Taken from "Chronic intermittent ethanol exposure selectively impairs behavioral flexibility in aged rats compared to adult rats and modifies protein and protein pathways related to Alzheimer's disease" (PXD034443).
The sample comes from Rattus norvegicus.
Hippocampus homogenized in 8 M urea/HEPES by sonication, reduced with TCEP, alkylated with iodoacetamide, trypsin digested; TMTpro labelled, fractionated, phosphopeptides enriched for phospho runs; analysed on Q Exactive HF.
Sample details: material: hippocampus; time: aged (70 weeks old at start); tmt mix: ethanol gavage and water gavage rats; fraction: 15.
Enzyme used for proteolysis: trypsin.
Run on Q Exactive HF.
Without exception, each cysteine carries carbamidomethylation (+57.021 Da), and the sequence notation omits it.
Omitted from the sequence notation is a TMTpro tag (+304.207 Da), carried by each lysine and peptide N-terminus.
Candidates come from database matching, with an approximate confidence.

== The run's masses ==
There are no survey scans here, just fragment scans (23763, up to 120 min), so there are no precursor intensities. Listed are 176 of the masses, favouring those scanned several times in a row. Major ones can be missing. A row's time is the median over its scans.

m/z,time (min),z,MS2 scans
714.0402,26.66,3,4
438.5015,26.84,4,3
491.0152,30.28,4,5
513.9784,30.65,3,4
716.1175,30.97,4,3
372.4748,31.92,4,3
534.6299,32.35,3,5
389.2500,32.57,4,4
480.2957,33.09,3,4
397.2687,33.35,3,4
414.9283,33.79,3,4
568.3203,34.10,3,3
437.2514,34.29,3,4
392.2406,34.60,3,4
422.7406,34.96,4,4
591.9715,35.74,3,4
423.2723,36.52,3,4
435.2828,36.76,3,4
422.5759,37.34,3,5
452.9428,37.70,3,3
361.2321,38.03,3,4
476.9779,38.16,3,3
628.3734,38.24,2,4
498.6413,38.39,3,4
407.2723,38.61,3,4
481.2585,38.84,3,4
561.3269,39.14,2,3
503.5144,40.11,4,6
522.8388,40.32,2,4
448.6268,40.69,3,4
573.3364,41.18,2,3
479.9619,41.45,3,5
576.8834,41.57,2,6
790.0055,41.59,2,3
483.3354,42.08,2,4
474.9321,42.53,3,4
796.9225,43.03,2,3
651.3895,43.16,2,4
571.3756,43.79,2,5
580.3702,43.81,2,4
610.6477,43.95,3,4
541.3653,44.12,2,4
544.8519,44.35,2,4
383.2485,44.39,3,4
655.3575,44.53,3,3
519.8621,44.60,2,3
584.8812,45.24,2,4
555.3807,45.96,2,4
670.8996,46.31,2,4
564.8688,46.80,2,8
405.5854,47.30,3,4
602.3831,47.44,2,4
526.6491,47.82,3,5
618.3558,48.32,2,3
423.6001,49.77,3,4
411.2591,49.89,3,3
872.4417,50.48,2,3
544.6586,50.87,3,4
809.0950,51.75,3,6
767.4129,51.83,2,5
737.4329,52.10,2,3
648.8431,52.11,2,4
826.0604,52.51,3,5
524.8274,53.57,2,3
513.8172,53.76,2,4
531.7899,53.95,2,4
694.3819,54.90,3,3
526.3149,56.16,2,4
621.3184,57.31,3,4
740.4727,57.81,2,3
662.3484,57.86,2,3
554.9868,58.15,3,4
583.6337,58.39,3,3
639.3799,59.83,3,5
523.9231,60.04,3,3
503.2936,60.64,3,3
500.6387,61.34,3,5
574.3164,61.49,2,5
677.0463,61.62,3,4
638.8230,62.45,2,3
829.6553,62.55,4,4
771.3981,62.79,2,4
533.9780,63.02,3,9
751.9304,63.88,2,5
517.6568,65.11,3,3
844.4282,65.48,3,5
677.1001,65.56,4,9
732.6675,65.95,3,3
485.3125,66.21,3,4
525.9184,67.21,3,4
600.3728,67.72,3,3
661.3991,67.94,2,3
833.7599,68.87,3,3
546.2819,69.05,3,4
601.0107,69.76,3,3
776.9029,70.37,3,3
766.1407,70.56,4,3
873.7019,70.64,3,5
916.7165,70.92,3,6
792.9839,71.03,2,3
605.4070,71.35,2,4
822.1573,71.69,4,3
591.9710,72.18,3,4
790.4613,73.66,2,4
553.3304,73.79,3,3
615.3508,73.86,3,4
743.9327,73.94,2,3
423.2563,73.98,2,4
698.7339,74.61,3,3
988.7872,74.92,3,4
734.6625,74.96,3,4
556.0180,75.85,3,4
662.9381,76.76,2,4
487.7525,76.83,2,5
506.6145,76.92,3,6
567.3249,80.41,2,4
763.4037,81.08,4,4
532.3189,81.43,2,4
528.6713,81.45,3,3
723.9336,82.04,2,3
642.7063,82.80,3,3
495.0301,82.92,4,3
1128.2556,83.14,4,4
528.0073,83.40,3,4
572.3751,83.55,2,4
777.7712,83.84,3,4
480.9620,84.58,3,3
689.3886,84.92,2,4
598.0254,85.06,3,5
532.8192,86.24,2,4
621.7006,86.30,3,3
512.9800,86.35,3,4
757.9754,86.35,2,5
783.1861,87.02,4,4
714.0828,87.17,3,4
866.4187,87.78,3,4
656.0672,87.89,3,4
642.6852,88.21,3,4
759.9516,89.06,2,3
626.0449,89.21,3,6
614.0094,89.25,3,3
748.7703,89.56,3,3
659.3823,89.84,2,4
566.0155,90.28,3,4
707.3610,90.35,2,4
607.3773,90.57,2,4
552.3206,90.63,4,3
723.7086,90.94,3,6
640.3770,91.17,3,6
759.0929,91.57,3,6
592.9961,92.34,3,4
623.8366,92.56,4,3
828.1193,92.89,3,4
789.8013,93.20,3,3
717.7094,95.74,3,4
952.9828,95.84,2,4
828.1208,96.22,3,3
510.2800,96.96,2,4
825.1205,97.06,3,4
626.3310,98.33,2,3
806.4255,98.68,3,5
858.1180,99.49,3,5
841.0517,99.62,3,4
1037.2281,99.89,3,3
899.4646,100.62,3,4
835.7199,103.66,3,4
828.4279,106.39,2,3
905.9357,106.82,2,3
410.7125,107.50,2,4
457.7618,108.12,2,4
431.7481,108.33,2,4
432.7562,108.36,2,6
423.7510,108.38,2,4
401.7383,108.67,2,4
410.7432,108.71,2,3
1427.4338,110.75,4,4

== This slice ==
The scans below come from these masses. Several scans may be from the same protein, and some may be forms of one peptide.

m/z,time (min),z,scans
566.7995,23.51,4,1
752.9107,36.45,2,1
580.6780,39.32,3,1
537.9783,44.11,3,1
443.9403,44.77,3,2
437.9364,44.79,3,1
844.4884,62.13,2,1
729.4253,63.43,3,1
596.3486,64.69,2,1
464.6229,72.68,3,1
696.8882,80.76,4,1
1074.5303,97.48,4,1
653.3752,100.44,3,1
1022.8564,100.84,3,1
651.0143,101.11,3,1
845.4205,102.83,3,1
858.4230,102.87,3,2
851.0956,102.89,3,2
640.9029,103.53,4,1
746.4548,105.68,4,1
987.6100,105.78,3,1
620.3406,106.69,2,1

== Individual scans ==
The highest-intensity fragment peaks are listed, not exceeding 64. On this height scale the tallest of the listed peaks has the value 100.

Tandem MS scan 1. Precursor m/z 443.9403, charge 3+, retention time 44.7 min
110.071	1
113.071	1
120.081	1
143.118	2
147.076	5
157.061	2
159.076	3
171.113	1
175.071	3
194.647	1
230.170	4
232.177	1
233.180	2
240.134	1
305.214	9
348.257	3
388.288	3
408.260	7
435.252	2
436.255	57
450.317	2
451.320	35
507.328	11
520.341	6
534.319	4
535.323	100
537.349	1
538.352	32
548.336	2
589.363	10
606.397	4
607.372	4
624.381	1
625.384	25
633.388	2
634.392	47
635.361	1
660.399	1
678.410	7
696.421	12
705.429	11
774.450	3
Peak identities: {"VA-CO internal": 143.118, "SS-CO internal": 147.076, "SS-H2O internal": 157.061, "AS internal": 159.076, "VA internal": 171.113, "SS internal": 175.071, "whole tag": 305.214, "a1+": 408.260, "b1+": 436.255, "y1+": 451.320, "a2+": 507.328, "y2-H2O+": 520.341, "b2+": 535.323, "y2+": 538.352, "a3+": 606.397, "y3-H2O+": 607.372, "y3+": 625.384, "b3+": 634.392, "y4-H2O+": 678.410, "y4+": 696.421, "b4+": 705.429, "b5-H2O+": 774.450}
Rank 1: MVVASSK, very high, 99%

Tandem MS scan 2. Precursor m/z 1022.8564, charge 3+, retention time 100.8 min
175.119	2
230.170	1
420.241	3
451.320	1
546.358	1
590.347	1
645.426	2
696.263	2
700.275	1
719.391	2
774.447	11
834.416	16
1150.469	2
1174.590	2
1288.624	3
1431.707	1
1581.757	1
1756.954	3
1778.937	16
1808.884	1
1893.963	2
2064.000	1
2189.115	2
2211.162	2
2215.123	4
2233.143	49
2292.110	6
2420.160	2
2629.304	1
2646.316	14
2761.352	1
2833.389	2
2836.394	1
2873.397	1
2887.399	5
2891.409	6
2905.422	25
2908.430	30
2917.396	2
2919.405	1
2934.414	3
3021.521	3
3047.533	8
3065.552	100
Peak identities: {"y1+": 175.119, "b1+": 420.241, "b3+": 590.347, "b4+": 719.391, "y7+": 774.447, "b5+": 834.416, "y21++": 1174.590, "b12+": 1581.757, "y16+": 1756.954, "b14+": 1808.884, "y17+": 1893.963, "y20-H2O+": 2215.123, "y20+": 2233.143, "y24-H2O+": 2629.304}
Rank 1: DGLEDPLEDTGLVQQQLDQLSTIGR with a sodium ion in place of a proton (+21.982 Da); the site is not settled, low, 40%

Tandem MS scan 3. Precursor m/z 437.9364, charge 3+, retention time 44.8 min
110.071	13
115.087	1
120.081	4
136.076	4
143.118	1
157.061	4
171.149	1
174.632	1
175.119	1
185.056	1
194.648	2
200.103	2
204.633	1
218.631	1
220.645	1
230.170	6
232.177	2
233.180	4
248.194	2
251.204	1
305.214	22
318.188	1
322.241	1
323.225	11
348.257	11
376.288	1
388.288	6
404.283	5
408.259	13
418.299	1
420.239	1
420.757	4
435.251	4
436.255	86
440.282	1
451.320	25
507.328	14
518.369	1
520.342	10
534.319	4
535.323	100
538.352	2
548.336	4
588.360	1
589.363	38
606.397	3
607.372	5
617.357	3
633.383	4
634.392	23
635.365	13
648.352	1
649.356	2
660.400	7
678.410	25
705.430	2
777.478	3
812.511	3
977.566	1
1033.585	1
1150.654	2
Relative to scan 1, this peptide measures about 18.01 Da lighter. Recurring here: scan 1's b1+, b2+, b3+, b4+, y1+ and y2+. Shifted by that mass: scan 1's y3+ to 607.372, y4+ to 678.410.
Peak identities: {"S[Dehydrated]S internal": 157.061, "whole tag": 305.214, "a1+": 408.259, "b1+": 436.255, "y1+": 451.320, "a2+": 507.328, "y2-H2O+": 520.342, "b2+": 535.323, "y2+": 538.352, "y3-H2O+": 589.363, "a3+": 606.397, "y3+": 607.372, "b3+": 634.392, "y4-H2O+": 660.400, "y4+": 678.410, "b4+": 705.430, "y5+": 777.478}
Rank 1: MVVAS[Dehydrated]SK, moderate, 65% or MVVASS[Dehydrated]K, very low, 20%
Positional isomers that this scan does not fully resolve.

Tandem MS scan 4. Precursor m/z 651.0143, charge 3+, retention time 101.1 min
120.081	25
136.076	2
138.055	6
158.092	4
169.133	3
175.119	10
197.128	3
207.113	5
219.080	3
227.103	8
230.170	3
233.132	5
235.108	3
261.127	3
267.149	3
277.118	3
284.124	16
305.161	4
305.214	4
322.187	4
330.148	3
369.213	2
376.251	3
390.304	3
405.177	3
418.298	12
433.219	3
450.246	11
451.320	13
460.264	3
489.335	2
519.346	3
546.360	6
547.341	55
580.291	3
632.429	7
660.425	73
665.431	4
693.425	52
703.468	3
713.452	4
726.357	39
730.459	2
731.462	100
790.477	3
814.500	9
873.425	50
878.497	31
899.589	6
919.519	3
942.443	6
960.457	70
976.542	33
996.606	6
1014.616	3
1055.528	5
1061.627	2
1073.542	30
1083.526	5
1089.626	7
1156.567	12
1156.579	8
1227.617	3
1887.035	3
Peak identities: {"Imm-F": 120.081, "y1-NH3+": 158.092, "y1+": 175.119, "SF-CO internal": 207.113, "AM[Oxidation] internal": 219.080, "M[Oxidation]L-CO internal": 233.132, "SF internal": 235.108, "M[Oxidation]L internal": 261.127, "FE internal": 277.118, "y2-NH3+": 305.161, "whole tag": 305.214, "y2+": 322.187, "a1+": 390.304, "FEQ internal": 405.177, "b1+": 418.298, "y3-NH3+": 433.219, "y3+": 450.246, "a2+": 519.346, "b2+": 547.341, "a3+": 632.429, "b3+": 660.425, "a4+": 703.468, "b4-H2O+": 713.452, "y5+": 726.357, "b4+": 731.462, "b5-CH4SO+": 814.500, "y6+": 873.425, "b5+": 878.497, "y7-H2O+": 942.443, "y7+": 960.457, "b7-CH4SO+": 1014.616, "y8-H2O+": 1055.528, "y8+": 1073.542, "y9-CH4SO+": 1156.579, "y10-CH4SO+": 1227.617}
Rank 1: LELAM[Oxidation]LSFFEQFR, very high, 99%

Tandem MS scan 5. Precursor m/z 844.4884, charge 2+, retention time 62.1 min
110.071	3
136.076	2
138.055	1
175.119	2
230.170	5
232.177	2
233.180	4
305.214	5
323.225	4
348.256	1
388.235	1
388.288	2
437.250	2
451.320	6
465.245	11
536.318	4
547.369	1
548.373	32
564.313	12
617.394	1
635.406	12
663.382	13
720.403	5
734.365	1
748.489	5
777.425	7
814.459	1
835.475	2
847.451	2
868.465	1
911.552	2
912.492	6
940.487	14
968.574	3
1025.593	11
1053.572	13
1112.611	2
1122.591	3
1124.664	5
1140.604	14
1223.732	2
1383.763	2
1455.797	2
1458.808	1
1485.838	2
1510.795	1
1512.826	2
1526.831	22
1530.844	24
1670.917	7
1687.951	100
Peak identities: {"Imm-Y": 136.076, "whole tag": 305.214, "a1+": 437.250, "y1+": 451.320, "b1+": 465.245, "a2+": 536.318, "y2+": 548.373, "b2+": 564.313, "y3-H2O+": 617.394, "y3+": 635.406, "b3+": 663.382, "b4+": 720.403, "y4+": 748.489, "b5+": 777.425, "parent-H2O++": 835.475, "y5+": 911.552, "a6+": 912.492, "b6+": 940.487, "y6+": 968.574, "y7+": 1025.593, "b7+": 1053.572, "a8+": 1112.611, "b8-H2O+": 1122.591, "y8+": 1124.664, "b8+": 1140.604, "y9+": 1223.732}
Rank 1: CVVGGYLSPK, very high, 99%

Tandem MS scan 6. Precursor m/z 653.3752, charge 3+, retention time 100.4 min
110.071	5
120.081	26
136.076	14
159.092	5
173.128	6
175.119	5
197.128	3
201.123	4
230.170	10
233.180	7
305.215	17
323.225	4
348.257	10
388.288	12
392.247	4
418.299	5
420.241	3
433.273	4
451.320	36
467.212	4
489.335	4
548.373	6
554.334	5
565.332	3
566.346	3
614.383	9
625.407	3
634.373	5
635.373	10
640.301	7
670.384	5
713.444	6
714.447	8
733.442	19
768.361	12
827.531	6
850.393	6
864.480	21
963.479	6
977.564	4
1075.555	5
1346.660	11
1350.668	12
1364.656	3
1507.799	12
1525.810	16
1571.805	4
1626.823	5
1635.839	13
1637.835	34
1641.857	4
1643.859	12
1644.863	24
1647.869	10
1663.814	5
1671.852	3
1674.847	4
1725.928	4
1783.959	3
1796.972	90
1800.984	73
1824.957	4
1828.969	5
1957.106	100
Peak identities: no ion series assigned
Rank 1: none found

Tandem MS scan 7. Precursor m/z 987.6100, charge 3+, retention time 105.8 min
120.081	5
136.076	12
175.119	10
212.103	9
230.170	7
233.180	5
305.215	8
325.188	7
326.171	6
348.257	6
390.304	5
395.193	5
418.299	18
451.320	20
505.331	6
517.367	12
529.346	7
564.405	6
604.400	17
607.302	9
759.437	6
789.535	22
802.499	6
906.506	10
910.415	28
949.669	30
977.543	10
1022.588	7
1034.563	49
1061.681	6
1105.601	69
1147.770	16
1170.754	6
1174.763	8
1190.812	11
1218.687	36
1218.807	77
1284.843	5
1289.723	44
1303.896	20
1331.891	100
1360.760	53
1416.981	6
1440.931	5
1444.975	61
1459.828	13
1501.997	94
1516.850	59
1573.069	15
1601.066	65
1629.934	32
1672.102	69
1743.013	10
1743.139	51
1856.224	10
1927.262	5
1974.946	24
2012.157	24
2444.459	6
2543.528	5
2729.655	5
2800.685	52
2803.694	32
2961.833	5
Peak identities: {"Imm-F": 120.081, "y1+": 175.119, "whole tag": 305.215, "a1+": 390.304, "b1+": 418.299, "b2+": 517.367, "y4+": 529.346, "y6+": 759.437, "y7+": 906.506, "b3+": 949.669, "y8+": 977.543, "y9+": 1034.563, "y10+": 1105.601, "b5+": 1147.770, "a6+": 1190.812, "y11+": 1218.687, "b6+": 1218.807, "y12+": 1289.723, "a7+": 1303.896, "b7+": 1331.891, "y13+": 1360.760, "a8+": 1416.981, "b8+": 1444.975, "y14+": 1459.828, "b9+": 1501.997, "y15+": 1516.850, "a10+": 1573.069, "b10+": 1601.066, "y16+": 1629.934, "b11+": 1672.102, "y17+": 1743.013, "b12+": 1743.139, "b13+": 1856.224, "b14+": 1927.262, "y20+": 2012.157, "y21+": 2444.459, "y22+": 2543.528}
Rank 1: LVKPTAIIGVAAIAGAFTEQILR, very high, 99%

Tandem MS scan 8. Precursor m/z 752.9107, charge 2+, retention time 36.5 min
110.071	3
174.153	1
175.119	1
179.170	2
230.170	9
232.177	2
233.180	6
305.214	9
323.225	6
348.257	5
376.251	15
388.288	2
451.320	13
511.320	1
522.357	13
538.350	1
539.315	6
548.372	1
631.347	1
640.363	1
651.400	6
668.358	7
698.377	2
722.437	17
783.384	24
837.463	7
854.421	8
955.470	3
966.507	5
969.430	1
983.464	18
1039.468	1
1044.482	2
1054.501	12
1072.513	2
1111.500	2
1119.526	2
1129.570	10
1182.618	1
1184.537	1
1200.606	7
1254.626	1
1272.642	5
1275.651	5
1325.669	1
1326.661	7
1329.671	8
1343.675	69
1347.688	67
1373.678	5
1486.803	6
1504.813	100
Peak identities: {"whole tag": 305.214, "a1+": 348.257, "b1+": 376.251, "y1+": 451.320, "a2+": 511.320, "y2+": 522.357, "b2+": 539.315, "a3+": 640.363, "y3+": 651.400, "b3+": 668.358, "y4+": 722.437, "b4+": 783.384, "y5+": 837.463, "b5+": 854.421, "a6+": 955.470, "y6+": 966.507, "b6+": 983.464, "b7+": 1054.501, "y7+": 1129.570, "parent+": 1504.813}
Rank 1: AYEDAEAK, very high, 99%

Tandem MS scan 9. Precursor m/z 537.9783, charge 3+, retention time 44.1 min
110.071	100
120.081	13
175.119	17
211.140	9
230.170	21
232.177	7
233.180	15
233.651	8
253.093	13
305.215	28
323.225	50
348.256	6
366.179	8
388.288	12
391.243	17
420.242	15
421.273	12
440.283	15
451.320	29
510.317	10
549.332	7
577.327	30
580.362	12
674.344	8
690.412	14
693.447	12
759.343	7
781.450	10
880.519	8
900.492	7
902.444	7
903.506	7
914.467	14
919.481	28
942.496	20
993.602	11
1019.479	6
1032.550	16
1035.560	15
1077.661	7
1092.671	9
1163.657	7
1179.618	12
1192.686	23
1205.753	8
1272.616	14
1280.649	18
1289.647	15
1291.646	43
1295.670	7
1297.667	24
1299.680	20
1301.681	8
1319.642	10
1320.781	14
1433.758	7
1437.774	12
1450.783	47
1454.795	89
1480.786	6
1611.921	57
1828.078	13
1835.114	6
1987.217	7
Peak identities: {"whole tag": 305.215, "b1+": 420.242, "y1+": 451.320, "y2+": 580.362, "b3-NH3+": 674.344, "y3+": 693.447, "b5+": 919.481, "y6+": 1077.661, "y7+": 1192.686, "parent+": 1611.921}
Rank 1: DDRLDIEK, high, 90%

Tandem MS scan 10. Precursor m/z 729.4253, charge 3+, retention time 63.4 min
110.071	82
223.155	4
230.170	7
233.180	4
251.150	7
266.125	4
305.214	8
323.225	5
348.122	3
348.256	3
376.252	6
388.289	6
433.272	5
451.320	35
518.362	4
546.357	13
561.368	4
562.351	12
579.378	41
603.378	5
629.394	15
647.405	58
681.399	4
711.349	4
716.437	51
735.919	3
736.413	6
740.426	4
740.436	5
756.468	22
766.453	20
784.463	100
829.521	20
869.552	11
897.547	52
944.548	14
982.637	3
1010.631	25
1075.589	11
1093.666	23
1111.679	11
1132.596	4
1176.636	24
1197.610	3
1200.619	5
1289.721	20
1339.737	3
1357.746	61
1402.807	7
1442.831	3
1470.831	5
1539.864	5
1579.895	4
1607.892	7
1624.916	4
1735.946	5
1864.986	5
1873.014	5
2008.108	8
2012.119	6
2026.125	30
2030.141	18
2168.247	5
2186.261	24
Peak identities: {"Imm-H": 110.071, "HI-CO internal": 223.155, "HI internal": 251.150, "HQ internal": 266.125, "whole tag": 305.214, "TMD internal": 348.122, "a1+": 348.256, "b1+": 376.252, "b2+": 433.272, "y1+": 451.320, "a3+": 518.362, "b3+": 546.357, "y2-H2O+": 561.368, "y2-NH3+": 562.351, "y2+": 579.378, "b4-H2O+": 629.394, "b4+": 647.405, "y3+": 716.437, "b11++": 735.919, "a5+": 756.468, "b5-H2O+": 766.453, "b5+": 784.463, "y4+": 829.521, "a6+": 869.552, "b6+": 897.547, "y5+": 944.548, "a7+": 982.637, "b7+": 1010.631, "y6+": 1075.589, "b8-H2O+": 1093.666, "b8+": 1111.679, "y7+": 1176.636, "y8+": 1289.721, "b10-H2O+": 1339.737, "b10+": 1357.746, "y9+": 1402.807, "a11+": 1442.831, "b11+": 1470.831, "y10+": 1539.864, "a12+": 1579.895, "b12+": 1607.892, "b13+": 1735.946, "parent+": 2186.261}
Rank 1: AGLTHIITMDLHQK, low, 50% or AGLTHLITMDLHQK, low, 50%
The I/L forms fit the peaks equally well.

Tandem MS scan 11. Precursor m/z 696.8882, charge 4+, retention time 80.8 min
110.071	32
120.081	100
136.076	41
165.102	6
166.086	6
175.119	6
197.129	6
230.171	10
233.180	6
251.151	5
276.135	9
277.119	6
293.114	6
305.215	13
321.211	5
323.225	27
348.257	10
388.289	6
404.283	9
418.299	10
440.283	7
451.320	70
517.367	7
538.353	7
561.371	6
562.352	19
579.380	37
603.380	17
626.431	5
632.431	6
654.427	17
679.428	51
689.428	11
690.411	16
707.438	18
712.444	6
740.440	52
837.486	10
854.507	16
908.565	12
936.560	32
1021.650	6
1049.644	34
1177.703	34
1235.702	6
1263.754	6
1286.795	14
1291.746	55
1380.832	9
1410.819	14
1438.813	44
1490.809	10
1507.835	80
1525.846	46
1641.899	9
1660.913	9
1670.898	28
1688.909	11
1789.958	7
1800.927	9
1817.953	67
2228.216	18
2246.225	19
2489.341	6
Peak identities: {"Imm-H": 110.071, "Imm-F": 120.081, "Imm-Y": 136.076, "PV internal": 197.129, "FQ internal": 276.135, "YE internal": 293.114, "whole tag": 305.215, "y1+": 451.320, "y2-H2O+": 561.371, "y2-NH3+": 562.352, "y2+": 579.380, "b3+": 603.380, "y3-H2O+": 689.428, "y3-NH3+": 690.411, "y3+": 707.438, "a4+": 712.444, "b4+": 740.440, "b5+": 837.486, "y4+": 854.507, "a6+": 908.565, "b6+": 936.560, "a7+": 1021.650, "b7+": 1049.644, "b8+": 1177.703, "a9+": 1263.754, "b9+": 1291.746, "a10+": 1410.819, "b10+": 1438.813, "b11-H2O+": 1507.835, "b11+": 1525.846, "a12+": 1660.913, "b12-H2O+": 1670.898, "b12+": 1688.909, "a13+": 1789.958, "b13-NH3+": 1800.927, "b13+": 1817.953}
Rank 1: NLAHPVIQNFSYEIFQQK, very high, 98%

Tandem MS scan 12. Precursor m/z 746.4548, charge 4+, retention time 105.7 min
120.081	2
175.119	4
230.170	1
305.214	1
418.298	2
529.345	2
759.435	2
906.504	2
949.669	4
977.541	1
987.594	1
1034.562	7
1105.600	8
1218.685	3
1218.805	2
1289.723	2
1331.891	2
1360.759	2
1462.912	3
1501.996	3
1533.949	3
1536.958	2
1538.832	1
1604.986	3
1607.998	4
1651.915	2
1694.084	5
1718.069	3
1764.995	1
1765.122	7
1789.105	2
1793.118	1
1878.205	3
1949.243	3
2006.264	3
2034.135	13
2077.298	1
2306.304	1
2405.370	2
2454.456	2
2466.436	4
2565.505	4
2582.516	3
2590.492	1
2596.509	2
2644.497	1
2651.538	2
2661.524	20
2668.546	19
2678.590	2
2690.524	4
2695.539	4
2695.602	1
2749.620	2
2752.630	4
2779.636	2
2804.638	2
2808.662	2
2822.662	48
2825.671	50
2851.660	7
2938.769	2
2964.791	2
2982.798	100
Peak identities: no ion series assigned
Rank 1: no peptide assigned

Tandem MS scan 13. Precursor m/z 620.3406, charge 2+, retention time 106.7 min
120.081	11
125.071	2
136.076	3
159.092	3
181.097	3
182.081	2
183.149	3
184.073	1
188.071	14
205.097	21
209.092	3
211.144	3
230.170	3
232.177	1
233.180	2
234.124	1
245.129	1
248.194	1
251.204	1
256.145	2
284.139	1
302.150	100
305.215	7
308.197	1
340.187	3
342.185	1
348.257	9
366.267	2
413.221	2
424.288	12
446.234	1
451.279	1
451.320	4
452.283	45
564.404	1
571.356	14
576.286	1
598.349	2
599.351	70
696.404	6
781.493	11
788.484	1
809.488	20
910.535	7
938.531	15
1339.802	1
Peak identities: {"Imm-F": 120.081, "Imm-W": 159.092, "PL-CO internal": 183.149, "y1+": 205.097, "PL internal": 211.144, "FP internal": 245.129, "y2-H2O+": 284.139, "y2+": 302.150, "whole tag": 305.215, "PLE internal": 340.187, "a1+": 424.288, "b1+": 452.283, "a2+": 571.356, "b2+": 599.351, "b3+": 696.404, "a4+": 781.493, "b4+": 809.488, "a5+": 910.535, "b5+": 938.531}
Rank 1: FFPLEPW, very high, 99%

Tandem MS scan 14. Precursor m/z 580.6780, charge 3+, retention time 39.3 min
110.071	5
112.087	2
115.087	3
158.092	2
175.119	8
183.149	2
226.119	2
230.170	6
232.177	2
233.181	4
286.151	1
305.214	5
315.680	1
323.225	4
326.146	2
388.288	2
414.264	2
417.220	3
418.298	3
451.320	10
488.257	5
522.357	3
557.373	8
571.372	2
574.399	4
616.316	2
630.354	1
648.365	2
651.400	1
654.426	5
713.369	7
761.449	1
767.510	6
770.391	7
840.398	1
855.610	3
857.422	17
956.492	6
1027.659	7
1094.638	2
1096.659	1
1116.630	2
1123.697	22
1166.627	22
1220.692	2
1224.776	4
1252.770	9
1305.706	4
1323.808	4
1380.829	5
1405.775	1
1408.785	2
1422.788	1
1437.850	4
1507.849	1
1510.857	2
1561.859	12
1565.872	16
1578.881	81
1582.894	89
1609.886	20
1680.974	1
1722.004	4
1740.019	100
Peak identities: {"Imm-R-NH3": 112.087, "y1-NH3+": 158.092, "y1+": 175.119, "y2-NH3+": 286.151, "whole tag": 305.214, "y4+": 417.220, "b1+": 418.298, "y5+": 488.257, "b2-NH3+": 557.373, "b2+": 574.399, "y6+": 616.316, "b3-NH3+": 654.426, "y7+": 713.369, "b4-NH3+": 767.510, "y8+": 770.391, "y9-NH3+": 840.398, "y9+": 857.422, "y10+": 956.492, "b7+": 1027.659, "y12+": 1166.627, "a9+": 1224.776, "b9+": 1252.770, "y13-NH3+": 1305.706, "b10+": 1323.808, "b11+": 1380.829, "b12+": 1437.850, "parent+": 1740.019}
Rank 1: LRPLVSGPQAGGQR, very high, 99%

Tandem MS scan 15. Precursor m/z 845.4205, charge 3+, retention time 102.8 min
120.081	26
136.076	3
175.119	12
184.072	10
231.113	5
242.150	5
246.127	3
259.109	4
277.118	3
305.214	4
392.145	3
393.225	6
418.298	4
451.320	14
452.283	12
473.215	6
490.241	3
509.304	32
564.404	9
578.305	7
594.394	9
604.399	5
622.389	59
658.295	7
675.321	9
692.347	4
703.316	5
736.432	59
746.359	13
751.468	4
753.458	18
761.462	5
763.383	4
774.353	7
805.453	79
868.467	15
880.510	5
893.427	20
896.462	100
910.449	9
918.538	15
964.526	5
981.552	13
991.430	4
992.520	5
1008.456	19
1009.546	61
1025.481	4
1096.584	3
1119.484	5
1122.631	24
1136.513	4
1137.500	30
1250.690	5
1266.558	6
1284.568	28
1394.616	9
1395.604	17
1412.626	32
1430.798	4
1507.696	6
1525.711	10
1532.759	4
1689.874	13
Peak identities: no ion series assigned
Rank 1: not identified

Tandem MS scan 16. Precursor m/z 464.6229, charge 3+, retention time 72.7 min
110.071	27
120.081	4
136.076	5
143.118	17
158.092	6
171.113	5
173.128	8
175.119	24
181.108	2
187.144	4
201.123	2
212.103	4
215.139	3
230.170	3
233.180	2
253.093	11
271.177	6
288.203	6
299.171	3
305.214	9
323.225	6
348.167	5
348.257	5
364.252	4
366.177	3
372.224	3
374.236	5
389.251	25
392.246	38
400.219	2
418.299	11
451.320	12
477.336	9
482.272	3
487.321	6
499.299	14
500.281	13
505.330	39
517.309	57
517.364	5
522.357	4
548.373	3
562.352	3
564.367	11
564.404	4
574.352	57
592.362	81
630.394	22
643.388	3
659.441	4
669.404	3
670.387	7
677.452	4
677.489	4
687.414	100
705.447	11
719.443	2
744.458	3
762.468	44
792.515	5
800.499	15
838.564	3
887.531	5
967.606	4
Peak identities: {"LG-CO internal": 143.118, "y1-NH3+": 158.092, "LG internal": 171.113, "LS-CO internal": 173.128, "y1+": 175.119, "TL-CO internal": 187.144, "LS internal": 201.123, "TL internal": 215.139, "y2-NH3+": 271.177, "y2+": 288.203, "GLQ internal": 299.171, "whole tag": 305.214, "a1+": 364.252, "y3-NH3+": 372.224, "y3+": 389.251, "b1+": 392.246, "GLQT internal": 400.219, "a2+": 477.336, "b2-H2O+": 487.321, "y4-H2O+": 499.299, "y4-NH3+": 500.281, "b2+": 505.330, "y4+": 517.309, "a3+": 564.367, "b3-H2O+": 574.352, "b3+": 592.362, "y5+": 630.394, "y6-H2O+": 669.404, "y6-NH3+": 670.387, "a4+": 677.452, "y6+": 687.414, "b4+": 705.447, "b5-H2O+": 744.458, "b5+": 762.468, "y7+": 800.499, "y8+": 887.531}
Rank 1: SLSLGLQTLR, very high, 99%

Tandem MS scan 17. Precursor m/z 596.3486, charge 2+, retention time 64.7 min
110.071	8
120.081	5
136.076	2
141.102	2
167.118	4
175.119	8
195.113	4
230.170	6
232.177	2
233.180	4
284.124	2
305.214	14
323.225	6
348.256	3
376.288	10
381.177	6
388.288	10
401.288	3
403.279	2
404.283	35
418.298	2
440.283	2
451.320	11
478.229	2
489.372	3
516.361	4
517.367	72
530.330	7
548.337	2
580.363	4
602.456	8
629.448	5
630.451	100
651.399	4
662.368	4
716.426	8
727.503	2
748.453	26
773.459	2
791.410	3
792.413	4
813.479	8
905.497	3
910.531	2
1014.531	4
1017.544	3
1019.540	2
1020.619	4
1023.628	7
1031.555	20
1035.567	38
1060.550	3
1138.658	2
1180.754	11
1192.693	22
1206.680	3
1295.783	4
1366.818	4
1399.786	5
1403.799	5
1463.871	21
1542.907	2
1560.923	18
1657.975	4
Peak identities: {"y1+": 175.119, "whole tag": 305.214, "y3+": 401.288, "b1+": 418.298, "y4+": 530.330, "b3+": 662.368, "b4+": 791.410}
Rank 1: LEDELLR, moderate, 70% or LEDEILR, very low, 10% or LDEELIR, very low, 5%

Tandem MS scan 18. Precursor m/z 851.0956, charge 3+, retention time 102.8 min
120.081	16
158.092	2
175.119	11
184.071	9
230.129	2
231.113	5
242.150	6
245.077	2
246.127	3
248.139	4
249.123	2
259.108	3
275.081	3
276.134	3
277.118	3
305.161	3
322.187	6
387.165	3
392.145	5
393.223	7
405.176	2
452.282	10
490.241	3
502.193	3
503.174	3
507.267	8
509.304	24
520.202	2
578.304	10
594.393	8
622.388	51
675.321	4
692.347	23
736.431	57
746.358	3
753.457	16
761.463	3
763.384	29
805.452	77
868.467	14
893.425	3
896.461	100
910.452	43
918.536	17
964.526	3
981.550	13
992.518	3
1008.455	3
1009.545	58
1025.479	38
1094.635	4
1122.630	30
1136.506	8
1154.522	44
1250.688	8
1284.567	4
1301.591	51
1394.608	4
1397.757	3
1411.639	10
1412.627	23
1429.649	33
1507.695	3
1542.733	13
Peak identities: {"Imm-F": 120.081, "y1-NH3+": 158.092, "y1+": 175.119, "IQ internal": 242.150, "ED internal": 245.077, "QF-CO internal": 248.139, "FE-CO internal": 249.123, "FE-H2O internal": 259.108, "NC internal": 275.081, "QF internal": 276.134, "FE internal": 277.118, "y2-NH3+": 305.161, "y2+": 322.187, "QFE-H2O internal": 387.165, "FED internal": 392.145, "y3+": 393.223, "QFE internal": 405.176, "b1+": 452.282, "y4-NH3+": 490.241, "y4+": 507.267, "b2+": 509.304, "QFED internal": 520.202, "y5+": 578.304, "a3+": 594.393, "b3+": 622.388, "y6-NH3+": 675.321, "y6+": 692.347, "b4+": 736.431, "y7-NH3+": 746.358, "y7+": 763.384, "a5+": 868.467, "y8-NH3+": 893.425, "b5+": 896.461, "y8+": 910.452, "a6+": 981.550, "b6-NH3+": 992.518, "y9-NH3+": 1008.455, "b6+": 1009.545, "y9+": 1025.479, "a7+": 1094.635, "b7+": 1122.630, "y10-H2O+": 1136.506, "y10+": 1154.522, "b8+": 1250.688, "y11-NH3+": 1284.567, "y11+": 1301.591, "b9+": 1397.757, "y12-H2O+": 1411.639, "y12-NH3+": 1412.627, "y12+": 1429.649, "y13+": 1542.733}
Rank 1: FGINCLIQFEDFANANAFR, very high, 99%

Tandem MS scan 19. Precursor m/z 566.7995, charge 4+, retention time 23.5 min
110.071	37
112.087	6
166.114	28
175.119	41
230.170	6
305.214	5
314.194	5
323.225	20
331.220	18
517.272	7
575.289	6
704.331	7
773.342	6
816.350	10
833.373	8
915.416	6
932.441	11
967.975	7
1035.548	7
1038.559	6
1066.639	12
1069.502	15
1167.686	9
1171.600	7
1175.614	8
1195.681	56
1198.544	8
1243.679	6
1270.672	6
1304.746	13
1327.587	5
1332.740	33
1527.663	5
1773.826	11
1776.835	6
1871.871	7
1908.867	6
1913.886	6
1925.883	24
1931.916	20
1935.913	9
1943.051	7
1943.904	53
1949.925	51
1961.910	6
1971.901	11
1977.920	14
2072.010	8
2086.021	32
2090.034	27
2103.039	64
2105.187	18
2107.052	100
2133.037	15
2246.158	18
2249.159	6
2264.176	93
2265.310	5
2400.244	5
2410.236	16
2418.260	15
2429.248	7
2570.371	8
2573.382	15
Peak identities: {"Imm-H": 110.071, "Imm-R-NH3": 112.087, "y2++": 166.114, "y1+": 175.119, "whole tag": 305.214, "y2-NH3+": 314.194, "y2+": 331.220, "y4+": 575.289, "y5+": 704.331, "y6-NH3+": 816.350, "y6+": 833.373, "y7-NH3+": 915.416, "y7+": 932.441, "b4+": 1066.639, "y8+": 1069.502, "a5+": 1167.686, "b5+": 1195.681, "y9+": 1198.544, "a6+": 1304.746, "y10+": 1327.587, "b6+": 1332.740, "y12+": 1527.663, "parent+": 2264.176}
Rank 1: KAEEEHVEEEDRR, very high, 99%

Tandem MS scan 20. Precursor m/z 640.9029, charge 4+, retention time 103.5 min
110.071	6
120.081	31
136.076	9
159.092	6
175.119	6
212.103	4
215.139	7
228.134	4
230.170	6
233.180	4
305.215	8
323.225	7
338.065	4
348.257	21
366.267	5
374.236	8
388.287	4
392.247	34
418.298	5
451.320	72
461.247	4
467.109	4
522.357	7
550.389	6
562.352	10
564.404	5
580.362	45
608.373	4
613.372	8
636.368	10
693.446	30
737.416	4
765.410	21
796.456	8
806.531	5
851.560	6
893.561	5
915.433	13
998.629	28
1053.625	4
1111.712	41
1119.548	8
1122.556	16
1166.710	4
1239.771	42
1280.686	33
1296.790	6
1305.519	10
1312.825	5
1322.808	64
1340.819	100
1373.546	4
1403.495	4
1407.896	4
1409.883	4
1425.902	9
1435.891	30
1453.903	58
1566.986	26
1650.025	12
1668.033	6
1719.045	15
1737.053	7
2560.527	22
Peak identities: {"Imm-F": 120.081, "TI internal": 215.139, "whole tag": 305.215, "y1+": 451.320, "y2-H2O+": 562.352, "y2+": 580.362, "y3+": 693.446, "y4+": 806.531, "b2+": 851.560, "y5+": 893.561, "b3+": 998.629, "b4+": 1111.712, "b5+": 1239.771, "a6+": 1312.825, "b6-H2O+": 1322.808, "b6+": 1340.819, "a7+": 1425.902, "b7-H2O+": 1435.891, "b7+": 1453.903, "b8+": 1566.986, "b9-H2O+": 1650.025, "b9+": 1668.033, "b10-H2O+": 1737.053}
Rank 1: KNFIQTILTSLIEK, very high, 99%

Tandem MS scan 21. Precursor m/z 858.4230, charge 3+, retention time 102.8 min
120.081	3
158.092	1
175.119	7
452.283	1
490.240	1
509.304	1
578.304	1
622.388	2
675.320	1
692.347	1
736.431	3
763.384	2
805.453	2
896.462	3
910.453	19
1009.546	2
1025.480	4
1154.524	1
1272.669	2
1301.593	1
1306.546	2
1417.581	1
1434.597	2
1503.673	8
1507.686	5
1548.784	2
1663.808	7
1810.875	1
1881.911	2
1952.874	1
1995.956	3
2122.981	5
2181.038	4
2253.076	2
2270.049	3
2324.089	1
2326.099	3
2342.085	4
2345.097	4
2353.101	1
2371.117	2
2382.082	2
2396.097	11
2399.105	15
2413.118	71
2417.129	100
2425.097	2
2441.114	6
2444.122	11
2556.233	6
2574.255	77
Peak identities: no ion series assigned
Rank 1: unassigned

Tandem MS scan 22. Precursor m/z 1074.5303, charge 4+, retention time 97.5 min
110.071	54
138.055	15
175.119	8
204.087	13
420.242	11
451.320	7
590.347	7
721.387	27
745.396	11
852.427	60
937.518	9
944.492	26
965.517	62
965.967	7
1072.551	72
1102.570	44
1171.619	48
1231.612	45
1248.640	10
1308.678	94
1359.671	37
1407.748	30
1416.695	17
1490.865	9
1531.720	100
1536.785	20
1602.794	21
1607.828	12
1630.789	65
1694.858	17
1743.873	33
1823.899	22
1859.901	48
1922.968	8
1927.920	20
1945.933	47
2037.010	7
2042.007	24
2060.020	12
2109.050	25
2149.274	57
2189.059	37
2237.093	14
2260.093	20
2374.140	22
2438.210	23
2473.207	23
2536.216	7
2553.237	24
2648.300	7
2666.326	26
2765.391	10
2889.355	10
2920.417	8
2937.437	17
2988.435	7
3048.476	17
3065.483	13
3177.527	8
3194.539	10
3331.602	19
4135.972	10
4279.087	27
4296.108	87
Peak identities: {"Imm-H": 110.071, "y1+": 175.119, "b1+": 420.242, "b3+": 590.347, "b4+": 721.387, "y6+": 745.396, "b5+": 852.427, "a6+": 937.518, "y8+": 944.492, "b6+": 965.517, "y9+": 1072.551, "b7+": 1102.570, "y10+": 1171.619, "b8+": 1231.612, "y11+": 1308.678, "b9+": 1359.671, "y12+": 1407.748, "b10+": 1416.695, "b11+": 1531.720, "y13+": 1536.785, "a12+": 1602.794, "y14+": 1607.828, "b12+": 1630.789, "y15+": 1694.858, "b13+": 1743.873, "y16+": 1823.899, "y17+": 1922.968, "b15-H2O+": 1927.920, "b15+": 1945.933, "y18+": 2037.010, "b16-NH3+": 2042.007, "y20+": 2237.093, "y24-NH3+": 2648.300}
Rank 1: DLGMMIHEQGDVIDSIEANVESAEVHVQQANQQLSR, very high, 99%

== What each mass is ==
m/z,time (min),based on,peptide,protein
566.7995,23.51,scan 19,KAEEEHVEEEDRR,Epb41l3
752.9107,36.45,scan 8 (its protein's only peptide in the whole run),AYEDAEAK,Prkg1 (rests on one peptide)
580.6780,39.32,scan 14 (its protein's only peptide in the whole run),LRPLVSGPQAGGQR,Lmtk3 (rests on one peptide)
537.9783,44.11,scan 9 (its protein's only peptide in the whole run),DDRLDIEK,Tbc1d7 (rests on one peptide)
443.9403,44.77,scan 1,MVVASSK,Mthfd1
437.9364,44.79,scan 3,MVVAS[Dehydrated]SK (site uncertain),Mthfd1
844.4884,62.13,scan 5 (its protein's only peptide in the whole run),CVVGGYLSPK,Mief1 (rests on one peptide)
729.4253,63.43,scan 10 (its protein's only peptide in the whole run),AGLTHIITMDLHQK (I or L uncertain),Prpsap1 (or a close relative) (rests on one peptide)
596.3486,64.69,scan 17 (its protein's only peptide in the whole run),LEDELLR (uncertain),"Synm, if the peptide is right (rests on one peptide)"
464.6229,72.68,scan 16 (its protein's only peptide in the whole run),SLSLGLQTLR,Nrip3 (rests on one peptide)
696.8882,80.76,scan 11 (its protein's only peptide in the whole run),NLAHPVIQNFSYEIFQQK,Terf2 (rests on one peptide)
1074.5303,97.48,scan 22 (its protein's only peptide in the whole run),DLGMMIHEQGDVIDSIEANVESAEVHVQQANQQLSR,Stx7 (rests on one peptide)
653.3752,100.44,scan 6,unlabelled,-
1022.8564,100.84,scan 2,"DGLEDPLEDTGLVQQQLDQLSTIGR and a sodium ion in place of a proton (+21.982 Da), position not fixed by the fragments (only a guess)","Xpo7, if the peptide is right"
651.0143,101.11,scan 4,LELAM[Oxidation]LSFFEQFR,Xpo7
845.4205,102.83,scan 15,unlabelled,-
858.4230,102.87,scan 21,unlabelled,-
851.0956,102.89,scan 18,FGINCLIQFEDFANANAFR,Me3
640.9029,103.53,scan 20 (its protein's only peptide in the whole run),KNFIQTILTSLIEK,Trrap (rests on one peptide)
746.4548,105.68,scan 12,unlabelled,-
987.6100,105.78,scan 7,LVKPTAIIGVAAIAGAFTEQILR,Me3
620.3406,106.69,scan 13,FFPLEPW,Ddt

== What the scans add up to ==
- Scans 7 and 18: 2 peptides of Malic enzyme (Me3, A0A0G2K4C6). These scans cover residues 325-343 and 459-481 of its 658 residues.